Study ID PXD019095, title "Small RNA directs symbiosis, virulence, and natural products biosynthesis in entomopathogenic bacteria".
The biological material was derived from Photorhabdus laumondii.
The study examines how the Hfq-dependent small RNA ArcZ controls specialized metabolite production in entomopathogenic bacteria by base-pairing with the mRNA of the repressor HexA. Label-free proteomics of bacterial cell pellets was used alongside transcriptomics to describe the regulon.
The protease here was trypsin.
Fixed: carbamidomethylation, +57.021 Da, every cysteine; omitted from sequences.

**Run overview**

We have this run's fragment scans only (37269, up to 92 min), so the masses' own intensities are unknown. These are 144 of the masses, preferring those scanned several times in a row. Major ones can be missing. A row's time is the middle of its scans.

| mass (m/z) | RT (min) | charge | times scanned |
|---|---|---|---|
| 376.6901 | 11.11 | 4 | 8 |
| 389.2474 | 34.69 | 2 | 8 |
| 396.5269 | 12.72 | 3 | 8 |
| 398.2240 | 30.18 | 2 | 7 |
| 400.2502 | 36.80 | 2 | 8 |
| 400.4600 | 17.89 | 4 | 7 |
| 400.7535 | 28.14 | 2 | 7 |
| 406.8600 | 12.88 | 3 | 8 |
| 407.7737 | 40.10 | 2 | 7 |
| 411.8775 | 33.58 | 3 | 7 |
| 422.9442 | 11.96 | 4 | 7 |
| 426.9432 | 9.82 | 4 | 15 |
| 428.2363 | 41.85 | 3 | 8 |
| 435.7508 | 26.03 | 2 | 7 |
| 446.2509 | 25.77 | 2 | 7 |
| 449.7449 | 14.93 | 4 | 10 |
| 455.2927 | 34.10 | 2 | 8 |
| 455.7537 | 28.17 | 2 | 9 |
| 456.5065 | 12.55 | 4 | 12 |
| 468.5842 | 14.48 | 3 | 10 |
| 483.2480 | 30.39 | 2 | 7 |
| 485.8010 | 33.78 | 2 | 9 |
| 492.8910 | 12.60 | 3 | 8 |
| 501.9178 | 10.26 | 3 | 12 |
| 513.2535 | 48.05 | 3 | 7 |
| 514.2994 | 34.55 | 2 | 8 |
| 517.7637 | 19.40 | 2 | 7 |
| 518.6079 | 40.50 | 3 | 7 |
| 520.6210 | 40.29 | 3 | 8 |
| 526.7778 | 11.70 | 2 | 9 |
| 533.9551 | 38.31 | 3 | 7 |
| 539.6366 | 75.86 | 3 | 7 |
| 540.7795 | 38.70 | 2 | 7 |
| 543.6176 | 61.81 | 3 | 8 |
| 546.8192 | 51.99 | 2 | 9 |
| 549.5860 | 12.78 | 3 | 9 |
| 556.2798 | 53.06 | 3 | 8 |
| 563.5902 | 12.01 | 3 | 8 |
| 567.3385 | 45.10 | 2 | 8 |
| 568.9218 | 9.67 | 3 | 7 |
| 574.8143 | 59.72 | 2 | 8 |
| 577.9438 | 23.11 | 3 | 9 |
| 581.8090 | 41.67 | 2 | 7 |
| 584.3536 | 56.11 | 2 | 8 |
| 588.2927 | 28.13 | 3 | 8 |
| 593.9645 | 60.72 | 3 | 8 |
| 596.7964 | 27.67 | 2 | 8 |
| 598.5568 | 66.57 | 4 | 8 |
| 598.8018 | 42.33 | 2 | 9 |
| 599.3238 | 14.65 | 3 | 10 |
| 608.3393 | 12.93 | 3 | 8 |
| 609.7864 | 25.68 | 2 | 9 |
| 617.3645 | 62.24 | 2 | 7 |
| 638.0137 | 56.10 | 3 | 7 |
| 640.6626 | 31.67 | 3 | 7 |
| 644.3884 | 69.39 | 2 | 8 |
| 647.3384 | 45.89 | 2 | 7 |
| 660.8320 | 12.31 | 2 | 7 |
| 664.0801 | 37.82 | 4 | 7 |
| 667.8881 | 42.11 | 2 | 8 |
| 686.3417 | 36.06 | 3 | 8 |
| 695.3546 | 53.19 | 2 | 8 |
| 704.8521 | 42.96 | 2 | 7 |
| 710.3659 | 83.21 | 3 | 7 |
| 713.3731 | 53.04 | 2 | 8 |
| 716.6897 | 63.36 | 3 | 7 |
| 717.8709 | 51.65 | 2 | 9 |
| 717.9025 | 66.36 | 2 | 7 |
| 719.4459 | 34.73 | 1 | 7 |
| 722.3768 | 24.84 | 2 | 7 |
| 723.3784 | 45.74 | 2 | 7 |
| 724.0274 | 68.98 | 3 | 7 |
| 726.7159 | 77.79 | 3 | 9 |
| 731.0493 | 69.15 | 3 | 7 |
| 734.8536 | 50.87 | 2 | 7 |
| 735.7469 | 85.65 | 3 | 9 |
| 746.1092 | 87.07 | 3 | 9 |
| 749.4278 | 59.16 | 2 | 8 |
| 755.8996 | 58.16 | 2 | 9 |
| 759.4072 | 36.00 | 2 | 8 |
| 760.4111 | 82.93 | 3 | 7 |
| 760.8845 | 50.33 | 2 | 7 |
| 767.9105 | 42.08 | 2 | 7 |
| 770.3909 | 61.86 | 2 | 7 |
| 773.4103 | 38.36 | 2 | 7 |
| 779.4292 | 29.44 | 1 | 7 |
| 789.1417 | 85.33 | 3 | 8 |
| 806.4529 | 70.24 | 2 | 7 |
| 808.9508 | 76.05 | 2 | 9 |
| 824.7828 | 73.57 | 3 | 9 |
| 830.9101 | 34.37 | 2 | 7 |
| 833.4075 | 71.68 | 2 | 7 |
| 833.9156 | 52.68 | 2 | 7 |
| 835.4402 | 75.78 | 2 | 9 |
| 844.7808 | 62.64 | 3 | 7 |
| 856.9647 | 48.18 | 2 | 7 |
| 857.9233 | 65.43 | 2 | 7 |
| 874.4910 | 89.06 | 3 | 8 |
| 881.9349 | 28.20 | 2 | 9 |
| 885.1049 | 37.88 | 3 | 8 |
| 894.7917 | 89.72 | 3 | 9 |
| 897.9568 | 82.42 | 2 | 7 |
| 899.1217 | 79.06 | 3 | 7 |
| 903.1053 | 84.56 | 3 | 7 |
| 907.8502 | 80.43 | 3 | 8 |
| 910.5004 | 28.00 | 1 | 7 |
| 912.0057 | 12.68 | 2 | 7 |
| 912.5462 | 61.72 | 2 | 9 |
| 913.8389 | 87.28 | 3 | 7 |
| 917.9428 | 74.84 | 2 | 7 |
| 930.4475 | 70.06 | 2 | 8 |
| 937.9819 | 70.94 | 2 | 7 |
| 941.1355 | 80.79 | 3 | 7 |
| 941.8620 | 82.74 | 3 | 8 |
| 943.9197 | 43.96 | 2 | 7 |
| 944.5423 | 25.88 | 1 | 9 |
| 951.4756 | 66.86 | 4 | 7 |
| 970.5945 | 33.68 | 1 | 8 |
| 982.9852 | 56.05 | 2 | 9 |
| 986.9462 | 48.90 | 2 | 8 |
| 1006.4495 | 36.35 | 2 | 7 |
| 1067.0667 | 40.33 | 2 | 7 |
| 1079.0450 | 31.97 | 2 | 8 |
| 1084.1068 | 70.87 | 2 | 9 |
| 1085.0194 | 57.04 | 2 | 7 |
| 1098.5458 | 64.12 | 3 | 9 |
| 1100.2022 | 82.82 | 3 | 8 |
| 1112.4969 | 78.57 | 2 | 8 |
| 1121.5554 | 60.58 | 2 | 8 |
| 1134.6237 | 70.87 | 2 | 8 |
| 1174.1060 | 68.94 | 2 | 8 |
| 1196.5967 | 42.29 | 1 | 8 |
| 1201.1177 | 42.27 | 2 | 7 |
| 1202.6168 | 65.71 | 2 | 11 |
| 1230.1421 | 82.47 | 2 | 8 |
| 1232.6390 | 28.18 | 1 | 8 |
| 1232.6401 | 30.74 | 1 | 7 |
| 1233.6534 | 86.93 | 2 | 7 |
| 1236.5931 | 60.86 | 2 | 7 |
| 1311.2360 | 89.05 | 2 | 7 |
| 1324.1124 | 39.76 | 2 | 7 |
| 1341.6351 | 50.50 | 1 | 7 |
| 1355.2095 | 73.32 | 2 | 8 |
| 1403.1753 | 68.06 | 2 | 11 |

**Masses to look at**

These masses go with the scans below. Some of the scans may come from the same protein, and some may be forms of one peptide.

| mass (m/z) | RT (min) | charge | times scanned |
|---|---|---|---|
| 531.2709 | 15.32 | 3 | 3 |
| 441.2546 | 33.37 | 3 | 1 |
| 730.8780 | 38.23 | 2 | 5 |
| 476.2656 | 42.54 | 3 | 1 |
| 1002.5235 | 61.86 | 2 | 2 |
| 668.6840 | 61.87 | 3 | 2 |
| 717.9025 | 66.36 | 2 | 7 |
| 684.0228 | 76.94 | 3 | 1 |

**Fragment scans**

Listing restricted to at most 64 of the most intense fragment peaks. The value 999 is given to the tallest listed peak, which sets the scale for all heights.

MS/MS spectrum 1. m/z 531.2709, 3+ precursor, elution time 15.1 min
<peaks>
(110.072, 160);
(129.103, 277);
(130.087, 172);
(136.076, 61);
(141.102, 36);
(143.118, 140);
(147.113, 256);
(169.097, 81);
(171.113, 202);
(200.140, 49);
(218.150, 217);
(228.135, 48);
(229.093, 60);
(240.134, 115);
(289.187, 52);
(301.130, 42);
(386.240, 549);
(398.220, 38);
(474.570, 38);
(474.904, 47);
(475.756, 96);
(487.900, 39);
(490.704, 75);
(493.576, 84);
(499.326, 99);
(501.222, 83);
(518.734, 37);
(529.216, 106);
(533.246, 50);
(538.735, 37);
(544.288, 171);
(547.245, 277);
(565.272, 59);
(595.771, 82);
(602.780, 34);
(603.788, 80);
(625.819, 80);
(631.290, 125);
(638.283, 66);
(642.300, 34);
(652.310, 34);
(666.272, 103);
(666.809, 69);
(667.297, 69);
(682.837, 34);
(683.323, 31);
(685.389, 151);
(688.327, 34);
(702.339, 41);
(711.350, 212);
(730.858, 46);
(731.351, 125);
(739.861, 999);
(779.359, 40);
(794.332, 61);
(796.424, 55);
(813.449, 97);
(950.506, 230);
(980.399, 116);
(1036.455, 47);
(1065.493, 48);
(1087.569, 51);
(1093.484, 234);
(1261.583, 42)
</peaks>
Ion assignments: -
Candidate sequences: no confident match

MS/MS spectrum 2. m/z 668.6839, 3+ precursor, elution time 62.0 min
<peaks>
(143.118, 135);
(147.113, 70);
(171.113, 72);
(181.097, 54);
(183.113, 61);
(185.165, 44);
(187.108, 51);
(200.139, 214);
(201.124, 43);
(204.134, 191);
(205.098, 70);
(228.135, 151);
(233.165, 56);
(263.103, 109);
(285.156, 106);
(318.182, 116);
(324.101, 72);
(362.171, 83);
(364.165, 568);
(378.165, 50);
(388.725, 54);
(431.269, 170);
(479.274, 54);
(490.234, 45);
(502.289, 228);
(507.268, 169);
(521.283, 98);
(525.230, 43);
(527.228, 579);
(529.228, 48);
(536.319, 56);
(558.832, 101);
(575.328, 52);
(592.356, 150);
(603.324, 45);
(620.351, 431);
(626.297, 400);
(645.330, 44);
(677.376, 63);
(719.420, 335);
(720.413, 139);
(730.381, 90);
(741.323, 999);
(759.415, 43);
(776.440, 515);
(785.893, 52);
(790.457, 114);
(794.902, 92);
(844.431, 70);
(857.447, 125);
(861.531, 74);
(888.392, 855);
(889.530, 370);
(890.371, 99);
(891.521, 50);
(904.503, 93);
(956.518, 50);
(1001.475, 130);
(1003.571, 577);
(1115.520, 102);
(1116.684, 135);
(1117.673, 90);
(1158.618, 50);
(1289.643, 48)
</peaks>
Ion assignments:
ion	m/z
internal GI-CO	143.118
y1	147.113
internal GI	171.113
y2-NH3	187.108
internal IN-CO	200.139
y2	204.134
internal IN	228.135
internal FD	263.103
internal GIN	285.156
internal YC	324.101
internal FDV	362.171
y3	364.165
internal DVY	378.165
b8^2	388.725
a5	479.274
internal NLFD	490.234
b10^2	502.289
b5	507.268
internal FDVY	525.230
y4	527.228
b11^2	558.832
a6	592.356
b6-NH3	603.324
b6	620.351
y5	626.297
b7	719.420
b7+i	720.413
y6	741.323
b8-NH3	759.415
b8	776.440
a9	861.531
y7	888.392
b9	889.530
y8	1001.475
b10	1003.571
y9	1115.520
Candidate sequences:
1. VGVNHIVGINLFDVYCGK (0.99)
Source protein: Phenylalanine--tRNA ligase beta subunit (pheT, Q7N3Q1)
Apparently also in the isolation window: FGIVEGLMTTVHATTATQK, 3+, precursor 669.02. Ions: b2 205.098, b3 318.182, y8 857.447, y9 956.518, y11 1158.618, y12 1289.643

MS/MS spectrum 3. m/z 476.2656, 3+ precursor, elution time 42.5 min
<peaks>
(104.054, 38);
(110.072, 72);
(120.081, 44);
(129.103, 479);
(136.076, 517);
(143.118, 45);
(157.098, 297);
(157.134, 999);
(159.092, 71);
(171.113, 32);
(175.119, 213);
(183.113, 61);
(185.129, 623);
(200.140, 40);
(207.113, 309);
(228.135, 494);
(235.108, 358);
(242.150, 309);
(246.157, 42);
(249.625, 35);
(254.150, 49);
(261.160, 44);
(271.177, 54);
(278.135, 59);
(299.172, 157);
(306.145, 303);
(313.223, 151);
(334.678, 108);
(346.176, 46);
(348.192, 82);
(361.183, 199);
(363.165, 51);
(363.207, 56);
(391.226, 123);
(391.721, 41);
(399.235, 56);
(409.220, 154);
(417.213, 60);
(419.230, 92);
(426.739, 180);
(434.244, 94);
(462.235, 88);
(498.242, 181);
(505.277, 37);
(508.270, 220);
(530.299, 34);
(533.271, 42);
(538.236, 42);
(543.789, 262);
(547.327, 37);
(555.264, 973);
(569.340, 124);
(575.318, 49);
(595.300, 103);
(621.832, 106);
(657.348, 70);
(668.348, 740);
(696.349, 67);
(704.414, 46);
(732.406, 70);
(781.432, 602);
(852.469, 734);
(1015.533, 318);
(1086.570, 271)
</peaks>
Ion assignments:
ion	m/z
imm. H	110.072
internal GV-CO	129.103
imm. Y	136.076
internal VA-CO	143.118
internal GV	157.098
a2	157.134
internal VA	171.113
y1	175.119
b2	185.129
internal AY-CO	207.113
internal AGV	228.135
internal AY	235.108
b3	242.150
y4^2	249.625
y5^2	278.135
internal AGVA	299.172
internal AYA	306.145
y6^2	334.678
internal YAL	348.192
y3	361.183
internal AYAL	419.230
y8^2	426.739
y4	498.242
y9^2	508.270
y5-NH3	538.236
y10^2	543.789
a6	547.327
y5	555.264
b6	575.318
y12^2	621.832
y13^2	657.348
y6	668.348
y7	781.432
y8	852.469
y9	1015.533
y10	1086.570
Candidate sequences:
1. LAGVAYALLGHGER (0.99)
Source protein: Beta-lactamase regulator AmpE (ampE, A0A6L9JLE0)

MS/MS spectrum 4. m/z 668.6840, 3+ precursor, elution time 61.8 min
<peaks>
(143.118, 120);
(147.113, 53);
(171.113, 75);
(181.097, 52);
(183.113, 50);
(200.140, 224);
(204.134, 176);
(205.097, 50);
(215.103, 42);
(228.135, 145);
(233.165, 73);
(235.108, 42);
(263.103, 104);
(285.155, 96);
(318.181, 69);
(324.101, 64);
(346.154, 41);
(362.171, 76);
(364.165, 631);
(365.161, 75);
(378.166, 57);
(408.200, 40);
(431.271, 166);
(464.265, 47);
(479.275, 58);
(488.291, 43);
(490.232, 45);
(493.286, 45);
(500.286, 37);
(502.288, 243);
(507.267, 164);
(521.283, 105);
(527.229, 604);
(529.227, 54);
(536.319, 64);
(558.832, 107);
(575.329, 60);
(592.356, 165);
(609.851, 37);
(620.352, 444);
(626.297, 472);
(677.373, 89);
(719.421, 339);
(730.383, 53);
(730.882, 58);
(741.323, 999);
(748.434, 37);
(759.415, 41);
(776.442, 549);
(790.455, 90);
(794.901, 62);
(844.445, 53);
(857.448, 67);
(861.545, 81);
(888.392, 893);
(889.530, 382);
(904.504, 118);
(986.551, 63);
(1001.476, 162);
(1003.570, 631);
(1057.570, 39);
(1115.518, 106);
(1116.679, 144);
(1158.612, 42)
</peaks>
The same precursor as scan 2 and at about the same time. Recurring here: scan 2's y2, y3, y4, y5, y6, y7, y8 and y9.
Ion assignments:
ion	m/z
internal GI-CO	143.118
y1	147.113
internal GI	171.113
internal IN-CO	200.140
y2	204.134
internal DV	215.103
internal IN	228.135
internal FD-CO	235.108
internal FD	263.103
internal GIN	285.155
internal YC	324.101
y3-H2O	346.154
internal FDV	362.171
y3	364.165
internal DVY	378.166
internal GVNH	408.200
internal VNHI	464.265
a5	479.275
internal INLF	488.291
internal NLFD	490.232
b10-H2O^2	493.286
b10^2	502.288
b5	507.267
y4	527.229
b11^2	558.832
a6	592.356
b6	620.352
y5	626.297
b7	719.421
y6	741.323
b8-NH3	759.415
b8	776.442
y7	888.392
b9	889.530
b10-NH3	986.551
y8	1001.476
b10	1003.570
y9	1115.518
Candidate sequences:
1. VGVNHIVGINLFDVYCGK (0.99)
Source protein: Phenylalanine--tRNA ligase beta subunit (pheT, Q7N3Q1)
Apparently also in the isolation window: FGIVEGLMTTVHATTATQK, 3+, precursor 669.02. Ions: b2 205.097, b3 318.181, y8 857.448, y10 1057.570, y11 1158.612

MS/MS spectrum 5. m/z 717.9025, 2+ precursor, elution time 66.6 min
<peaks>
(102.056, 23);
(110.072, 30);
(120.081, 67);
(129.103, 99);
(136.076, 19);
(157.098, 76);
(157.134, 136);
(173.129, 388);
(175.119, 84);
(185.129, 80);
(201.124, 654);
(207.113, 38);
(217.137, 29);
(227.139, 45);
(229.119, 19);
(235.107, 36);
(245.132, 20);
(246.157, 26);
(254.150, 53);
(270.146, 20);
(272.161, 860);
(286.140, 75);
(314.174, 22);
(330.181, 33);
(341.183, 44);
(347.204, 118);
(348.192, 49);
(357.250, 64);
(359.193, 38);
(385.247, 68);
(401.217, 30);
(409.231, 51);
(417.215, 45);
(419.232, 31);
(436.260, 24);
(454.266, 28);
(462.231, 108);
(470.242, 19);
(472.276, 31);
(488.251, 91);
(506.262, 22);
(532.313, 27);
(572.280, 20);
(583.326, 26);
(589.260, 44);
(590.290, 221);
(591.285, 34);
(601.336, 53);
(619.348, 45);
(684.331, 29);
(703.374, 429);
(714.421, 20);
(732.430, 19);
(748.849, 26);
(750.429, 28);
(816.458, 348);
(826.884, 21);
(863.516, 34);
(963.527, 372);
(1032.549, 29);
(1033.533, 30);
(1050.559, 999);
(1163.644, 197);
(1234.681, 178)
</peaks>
Ion assignments:
ion	m/z
imm. F	120.081
internal LA-CO	157.134
a2	173.129
y1	175.119
internal LA	185.129
b2	201.124
internal SF-CO	207.113
internal SF	235.107
y2	246.157
b3-H2O	254.150
b3	272.161
y3-NH3	330.181
y3	347.204
internal ISF	348.192
a4	357.250
b4	385.247
internal AISF	419.232
b5-H2O	454.266
y4	462.231
b5	472.276
y5-H2O	572.280
y5	590.290
y5+i	591.285
b6-H2O	601.336
b6	619.348
y6	703.374
b7-H2O	714.421
b7	732.430
y7	816.458
y8	963.527
y9-H2O	1032.549
y9-NH3	1033.533
y9	1050.559
y10	1163.644
y11	1234.681
Candidate sequences:
1. SLAISFILQDTAR (0.99)
Source protein: Phenylalanine--tRNA ligase beta subunit (pheT, Q7N3Q1)

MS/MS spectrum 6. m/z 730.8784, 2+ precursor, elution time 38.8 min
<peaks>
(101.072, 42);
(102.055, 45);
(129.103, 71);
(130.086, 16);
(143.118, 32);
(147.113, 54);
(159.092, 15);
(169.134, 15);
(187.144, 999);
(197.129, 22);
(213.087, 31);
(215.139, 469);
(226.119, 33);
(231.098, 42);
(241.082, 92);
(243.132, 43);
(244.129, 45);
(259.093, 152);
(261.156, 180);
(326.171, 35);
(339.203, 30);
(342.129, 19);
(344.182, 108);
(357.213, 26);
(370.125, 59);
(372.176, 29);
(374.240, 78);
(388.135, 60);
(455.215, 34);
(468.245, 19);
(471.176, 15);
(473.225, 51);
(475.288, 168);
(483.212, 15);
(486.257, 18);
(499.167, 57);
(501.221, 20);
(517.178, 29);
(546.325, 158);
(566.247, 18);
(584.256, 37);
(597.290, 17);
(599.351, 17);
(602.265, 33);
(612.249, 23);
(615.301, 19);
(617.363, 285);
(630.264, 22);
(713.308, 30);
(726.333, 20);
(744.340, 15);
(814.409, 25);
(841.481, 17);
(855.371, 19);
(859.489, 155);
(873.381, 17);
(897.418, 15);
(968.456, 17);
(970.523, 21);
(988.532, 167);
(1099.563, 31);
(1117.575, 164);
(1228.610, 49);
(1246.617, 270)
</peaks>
Ion assignments:
ion	m/z
imm. E	102.055
y1-H2O	129.103
y1-NH3	130.086
y1	147.113
a2	187.144
b2-H2O	197.129
b2	215.139
internal EE-CO	231.098
internal EE-H2O	241.082
internal LE	243.132
y2-NH3	244.129
internal EE	259.093
y2	261.156
b3-H2O	326.171
b3	344.182
y3-NH3	357.213
internal EEE-H2O	370.125
internal LEE	372.176
y3	374.240
internal EEE	388.135
b4-H2O	455.215
b4	473.225
y4	475.288
y9-NH3^2	486.257
internal LEEE	501.221
internal EEEE	517.178
y5	546.325
b5-H2O	584.256
y6-H2O	599.351
b5	602.265
y11-NH3^2	615.301
y6	617.363
y8-H2O	841.481
y8	859.489
b8-H2O	897.418
b9-H2O	968.456
y9-H2O	970.523
y9	988.532
y10-H2O	1099.563
y10	1117.575
y11-H2O	1228.610
y11	1246.617
Candidate sequences:
1. TLEEEEIAATINK (0.99)
Source protein: Phenylalanine--tRNA ligase beta subunit (pheT, Q7N3Q1)

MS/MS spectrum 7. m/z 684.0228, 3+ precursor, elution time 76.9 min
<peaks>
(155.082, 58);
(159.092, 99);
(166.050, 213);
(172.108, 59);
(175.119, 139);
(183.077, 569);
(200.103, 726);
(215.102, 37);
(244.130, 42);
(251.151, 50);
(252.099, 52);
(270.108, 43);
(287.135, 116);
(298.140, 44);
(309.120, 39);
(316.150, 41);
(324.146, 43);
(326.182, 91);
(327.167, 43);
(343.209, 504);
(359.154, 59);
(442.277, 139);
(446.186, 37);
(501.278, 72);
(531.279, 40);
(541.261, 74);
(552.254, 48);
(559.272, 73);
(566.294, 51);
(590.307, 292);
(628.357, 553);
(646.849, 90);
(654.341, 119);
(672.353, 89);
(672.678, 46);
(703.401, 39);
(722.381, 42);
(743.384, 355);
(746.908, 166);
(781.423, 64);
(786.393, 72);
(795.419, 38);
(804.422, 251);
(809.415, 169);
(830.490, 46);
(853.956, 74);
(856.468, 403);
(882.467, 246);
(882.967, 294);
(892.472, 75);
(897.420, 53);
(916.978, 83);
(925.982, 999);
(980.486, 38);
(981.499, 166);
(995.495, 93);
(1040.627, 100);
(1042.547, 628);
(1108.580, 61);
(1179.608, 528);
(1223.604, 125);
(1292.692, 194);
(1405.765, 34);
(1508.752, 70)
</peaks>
Ion assignments:
ion	m/z
imm. W	159.092
y3^2	172.108
y1	175.119
b2-NH3	183.077
b2	200.103
internal VD	215.102
internal SGV	244.130
internal LH	251.151
b3-NH3	270.108
b3	287.135
internal DSL-H2O	298.140
internal DSL	316.150
internal HW	324.146
y3-NH3	326.182
y3	343.209
internal SGVD	359.154
y4	442.277
internal HWLD	552.254
y9^2	590.307
y5	628.357
y10^2	646.849
b12^2	654.341
y6	743.384
y12^2	746.908
y13-H2O^2	795.419
y13^2	804.422
y14^2	853.956
y7	856.468
y15^2	882.467
y15^2+i	882.967
y16-H2O^2	916.978
y16^2	925.982
y17-NH3^2	981.499
y8	1042.547
y9	1179.608
y10	1292.692
y11	1405.765
Candidate sequences:
1. AQSGVDSLLHWLDWVPAR (0.99)
Source protein: Beta-lactamase regulator AmpE (ampE, A0A6L9JLE0)

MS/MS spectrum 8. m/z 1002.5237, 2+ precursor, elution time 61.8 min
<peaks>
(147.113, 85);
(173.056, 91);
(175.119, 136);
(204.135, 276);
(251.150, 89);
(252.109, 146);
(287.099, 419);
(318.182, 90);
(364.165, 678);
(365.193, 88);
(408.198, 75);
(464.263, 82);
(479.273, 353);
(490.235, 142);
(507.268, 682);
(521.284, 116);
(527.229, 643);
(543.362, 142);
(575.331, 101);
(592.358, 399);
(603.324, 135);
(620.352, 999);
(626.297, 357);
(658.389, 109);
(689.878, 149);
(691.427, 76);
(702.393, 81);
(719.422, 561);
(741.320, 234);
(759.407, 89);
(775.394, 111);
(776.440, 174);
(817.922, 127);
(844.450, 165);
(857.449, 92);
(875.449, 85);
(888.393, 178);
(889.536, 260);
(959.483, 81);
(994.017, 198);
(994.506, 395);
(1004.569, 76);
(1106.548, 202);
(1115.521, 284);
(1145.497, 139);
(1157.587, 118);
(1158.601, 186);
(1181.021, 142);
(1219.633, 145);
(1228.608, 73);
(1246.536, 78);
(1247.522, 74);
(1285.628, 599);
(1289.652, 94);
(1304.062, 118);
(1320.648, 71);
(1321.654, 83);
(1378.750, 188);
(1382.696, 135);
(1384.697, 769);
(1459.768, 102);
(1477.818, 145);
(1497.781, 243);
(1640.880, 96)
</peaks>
The same neutral mass as scan 4, at another charge and at about the same time. Recurring here: that scan's y1, y2, y3, y4, y5, y6, y7 and y9.
Ion assignments:
ion	m/z
y1	147.113
y2	204.135
internal HI	251.150
internal NH	252.109
y3	364.165
internal NHI	365.193
internal GVNH	408.198
internal VNHI	464.263
a5	479.273
internal NLFD	490.235
b5	507.268
y4	527.229
a6	592.358
b6-NH3	603.324
b6	620.352
y5	626.297
b13^2	689.878
a7	691.427
b7-NH3	702.393
b7	719.422
y6	741.320
b8	776.440
y14^2	817.922
y7	888.393
precursor-NH3^2	994.017
precursor-NH3^2+i	994.506
y9	1115.521
y10	1228.608
y11	1285.628
b13	1378.750
y12	1384.697
b14	1477.818
y13	1497.781
b15	1640.880
Candidate sequences:
1. VGVNHIVGINLFDVYCGK (0.99)
Source protein: Phenylalanine--tRNA ligase beta subunit (pheT, Q7N3Q1)

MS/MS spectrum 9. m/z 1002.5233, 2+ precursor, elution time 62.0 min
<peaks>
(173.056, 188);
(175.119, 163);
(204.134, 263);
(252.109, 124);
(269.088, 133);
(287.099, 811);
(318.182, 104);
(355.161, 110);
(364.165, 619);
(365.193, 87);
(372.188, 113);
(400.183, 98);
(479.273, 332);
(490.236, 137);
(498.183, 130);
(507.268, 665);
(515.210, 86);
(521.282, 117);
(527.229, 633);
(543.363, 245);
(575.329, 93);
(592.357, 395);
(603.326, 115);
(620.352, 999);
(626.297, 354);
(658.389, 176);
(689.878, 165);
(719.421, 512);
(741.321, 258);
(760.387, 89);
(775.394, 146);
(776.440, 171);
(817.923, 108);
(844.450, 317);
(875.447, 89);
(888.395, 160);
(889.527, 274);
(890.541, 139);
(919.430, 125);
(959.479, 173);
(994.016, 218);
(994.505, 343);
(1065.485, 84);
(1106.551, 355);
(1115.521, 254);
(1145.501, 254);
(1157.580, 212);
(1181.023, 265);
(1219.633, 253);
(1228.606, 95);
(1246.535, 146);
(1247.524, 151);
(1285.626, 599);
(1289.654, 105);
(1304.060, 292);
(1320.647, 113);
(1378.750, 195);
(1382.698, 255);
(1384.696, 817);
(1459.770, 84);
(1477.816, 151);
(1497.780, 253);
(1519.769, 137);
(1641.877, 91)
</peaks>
The same precursor as scan 8 and at about the same time. The peaks in common include scan 8's y6, y7, y9, y10, y11, y12, y13 and y14^2.
Ion assignments:
ion	m/z
y2	204.134
internal NH	252.109
y3	364.165
internal NHI	365.193
a5	479.273
internal NLFD	490.236
b5	507.268
y4	527.229
a6	592.357
b6-NH3	603.326
b6	620.352
y5	626.297
b13^2	689.878
b7	719.421
y6	741.321
b8	776.440
y14^2	817.923
y7	888.395
b9	889.527
b9+i	890.541
precursor-NH3^2	994.016
precursor-NH3^2+i	994.505
y9	1115.521
y10	1228.606
y11	1285.626
b13	1378.750
y12	1384.696
b14	1477.816
y13	1497.780
Candidate sequences:
1. VGVNHIVGINLFDVYCGK (0.99)
Source protein: Phenylalanine--tRNA ligase beta subunit (pheT, Q7N3Q1)

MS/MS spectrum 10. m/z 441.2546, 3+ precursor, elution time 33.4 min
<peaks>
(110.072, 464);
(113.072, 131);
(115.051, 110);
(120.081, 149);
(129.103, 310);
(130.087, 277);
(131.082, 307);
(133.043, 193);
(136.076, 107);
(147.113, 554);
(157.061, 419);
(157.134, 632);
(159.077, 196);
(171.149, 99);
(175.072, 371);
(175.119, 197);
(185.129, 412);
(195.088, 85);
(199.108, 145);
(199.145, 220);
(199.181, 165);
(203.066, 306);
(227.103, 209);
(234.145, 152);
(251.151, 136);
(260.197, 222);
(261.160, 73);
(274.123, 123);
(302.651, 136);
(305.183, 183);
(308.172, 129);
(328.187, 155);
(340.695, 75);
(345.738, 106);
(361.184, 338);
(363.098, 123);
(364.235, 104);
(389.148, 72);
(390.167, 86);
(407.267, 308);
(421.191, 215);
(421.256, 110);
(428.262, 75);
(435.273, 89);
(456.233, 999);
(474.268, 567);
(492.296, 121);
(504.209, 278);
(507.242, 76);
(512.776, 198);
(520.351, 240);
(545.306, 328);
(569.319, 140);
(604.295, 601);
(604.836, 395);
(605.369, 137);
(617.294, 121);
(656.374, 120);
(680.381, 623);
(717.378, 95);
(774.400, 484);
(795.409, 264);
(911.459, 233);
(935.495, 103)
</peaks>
Ion assignments:
ion	m/z
imm. H	110.072
y1-H2O	129.103
y1-NH3	130.087
internal AS-CO	131.082
y1	147.113
a2	157.134
internal AS	159.077
internal SD-CO	175.072
b2	185.129
internal HG	195.088
internal SD	203.066
y2	234.145
internal IH	251.151
y6^2	302.651
y3	305.183
internal IHG	308.172
internal IIH	364.235
internal IIHG	421.256
internal AIIH	435.273
y9^2	456.233
y5	507.242
y10^2	512.776
y11^2	569.319
y6	604.295
y12^2	604.836
y7	717.378
y8	774.400
y9	911.459
Candidate sequences:
1. LAIIHGLPSDASK (0.99)
Source protein: Beta-lactamase regulator AmpE (ampE, A0A6L9JLE0)

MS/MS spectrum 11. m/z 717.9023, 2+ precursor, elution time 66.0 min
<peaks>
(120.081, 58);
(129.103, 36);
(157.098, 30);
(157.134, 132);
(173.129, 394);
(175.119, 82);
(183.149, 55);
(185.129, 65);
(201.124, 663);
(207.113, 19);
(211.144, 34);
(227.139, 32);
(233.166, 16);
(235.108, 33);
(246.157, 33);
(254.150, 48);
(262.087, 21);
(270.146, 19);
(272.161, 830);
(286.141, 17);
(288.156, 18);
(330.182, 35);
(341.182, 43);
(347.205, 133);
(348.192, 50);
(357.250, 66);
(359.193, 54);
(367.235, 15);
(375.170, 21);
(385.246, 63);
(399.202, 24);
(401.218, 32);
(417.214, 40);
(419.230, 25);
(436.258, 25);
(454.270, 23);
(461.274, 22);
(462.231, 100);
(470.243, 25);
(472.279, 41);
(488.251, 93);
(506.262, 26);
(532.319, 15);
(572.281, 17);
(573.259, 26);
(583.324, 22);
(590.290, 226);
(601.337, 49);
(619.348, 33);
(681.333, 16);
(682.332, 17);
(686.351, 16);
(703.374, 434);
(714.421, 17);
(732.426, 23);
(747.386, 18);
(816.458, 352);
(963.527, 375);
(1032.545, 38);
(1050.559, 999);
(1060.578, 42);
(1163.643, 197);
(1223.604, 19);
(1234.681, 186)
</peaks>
The same precursor as scan 5. Recurring here: scan 5's y4, y5, y6, y7, y8, y9, y10 and y11.
Ion assignments:
ion	m/z
imm. F	120.081
internal LA-CO	157.134
a2	173.129
y1	175.119
internal LA	185.129
b2	201.124
internal SF-CO	207.113
internal SF	235.108
y2	246.157
b3-H2O	254.150
b3	272.161
internal ISF-H2O	330.182
y3	347.205
internal ISF	348.192
a4	357.250
b4-H2O	367.235
b4	385.246
internal AISF	419.230
b5-H2O	454.270
internal ISFI	461.274
y4	462.231
b5	472.279
y5-H2O	572.281
y5-NH3	573.259
y5	590.290
b6-H2O	601.337
b6	619.348
y6-NH3	686.351
y6	703.374
b7-H2O	714.421
b7	732.426
y7	816.458
y8	963.527
y9-H2O	1032.545
y9	1050.559
y10	1163.643
y11	1234.681
Candidate sequences:
1. SLAISFILQDTAR (0.99)
Source protein: Phenylalanine--tRNA ligase beta subunit (pheT, Q7N3Q1)

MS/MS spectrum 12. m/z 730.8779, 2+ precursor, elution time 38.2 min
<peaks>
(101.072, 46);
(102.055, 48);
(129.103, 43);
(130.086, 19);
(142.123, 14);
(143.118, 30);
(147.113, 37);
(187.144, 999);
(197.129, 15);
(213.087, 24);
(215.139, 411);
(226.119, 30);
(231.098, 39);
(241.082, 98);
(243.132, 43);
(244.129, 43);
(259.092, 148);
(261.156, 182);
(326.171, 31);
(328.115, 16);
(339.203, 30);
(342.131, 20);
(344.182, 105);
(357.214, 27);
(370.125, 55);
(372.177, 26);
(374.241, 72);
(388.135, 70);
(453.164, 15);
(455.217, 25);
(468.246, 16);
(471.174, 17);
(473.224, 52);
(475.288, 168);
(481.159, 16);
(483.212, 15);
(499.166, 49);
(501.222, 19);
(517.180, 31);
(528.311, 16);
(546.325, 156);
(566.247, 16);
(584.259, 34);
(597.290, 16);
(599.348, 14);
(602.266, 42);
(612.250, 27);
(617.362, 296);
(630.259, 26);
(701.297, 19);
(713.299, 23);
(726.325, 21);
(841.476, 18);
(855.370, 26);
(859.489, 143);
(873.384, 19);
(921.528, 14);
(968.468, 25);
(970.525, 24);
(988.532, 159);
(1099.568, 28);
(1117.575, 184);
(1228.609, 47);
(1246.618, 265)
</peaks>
Same precursor as scan 6. Shared peaks include scan 6's y3, y4, y5, y6, y8, y9, y10 and y11.
Ion assignments:
ion	m/z
imm. E	102.055
y1-H2O	129.103
y1-NH3	130.086
y1	147.113
a2	187.144
b2-H2O	197.129
b2	215.139
internal EE-CO	231.098
internal EE-H2O	241.082
internal LE	243.132
y2-NH3	244.129
internal EE	259.092
y2	261.156
b3-H2O	326.171
b3	344.182
y3-NH3	357.214
internal EEE-H2O	370.125
internal LEE	372.177
y3	374.241
internal EEE	388.135
b4-H2O	455.217
b4	473.224
y4	475.288
internal LEEE	501.222
internal EEEE	517.180
y5-H2O	528.311
y5	546.325
b5-H2O	584.259
y6-H2O	599.348
b5	602.266
y6	617.362
b6-H2O	713.299
y8-H2O	841.476
y8	859.489
y9-H2O	970.525
y9	988.532
y10-H2O	1099.568
y10	1117.575
y11-H2O	1228.609
y11	1246.618
Candidate sequences:
1. TLEEEEIAATINK (0.99)
Source protein: Phenylalanine--tRNA ligase beta subunit (pheT, Q7N3Q1)

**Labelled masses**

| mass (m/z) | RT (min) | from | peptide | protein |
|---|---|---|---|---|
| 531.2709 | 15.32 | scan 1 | not assigned | - |
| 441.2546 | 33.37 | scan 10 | LAIIHGLPSDASK | ampE |
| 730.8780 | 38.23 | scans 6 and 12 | TLEEEEIAATINK | pheT |
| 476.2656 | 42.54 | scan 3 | LAGVAYALLGHGER | ampE |
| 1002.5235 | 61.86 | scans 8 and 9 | VGVNHIVGINLFDVYCGK | pheT |
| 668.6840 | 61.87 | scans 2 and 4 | VGVNHIVGINLFDVYCGK | pheT |
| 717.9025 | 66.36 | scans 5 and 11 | SLAISFILQDTAR | pheT |
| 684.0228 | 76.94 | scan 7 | AQSGVDSLLHWLDWVPAR | ampE |

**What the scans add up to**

- Scans 2, 4, 5, 6, 8, 9, 11 and 12: 3 peptides of Phenylalanine--tRNA ligase beta subunit (pheT, Q7N3Q1). These scans cover residues 730-747 and 755-780 of its 795 residues.
- Scans 3, 7 and 10: 3 peptides of Beta-lactamase regulator AmpE (ampE, A0A6L9JLE0). These scans cover residues 113-125 and 185-216 of its 284 residues.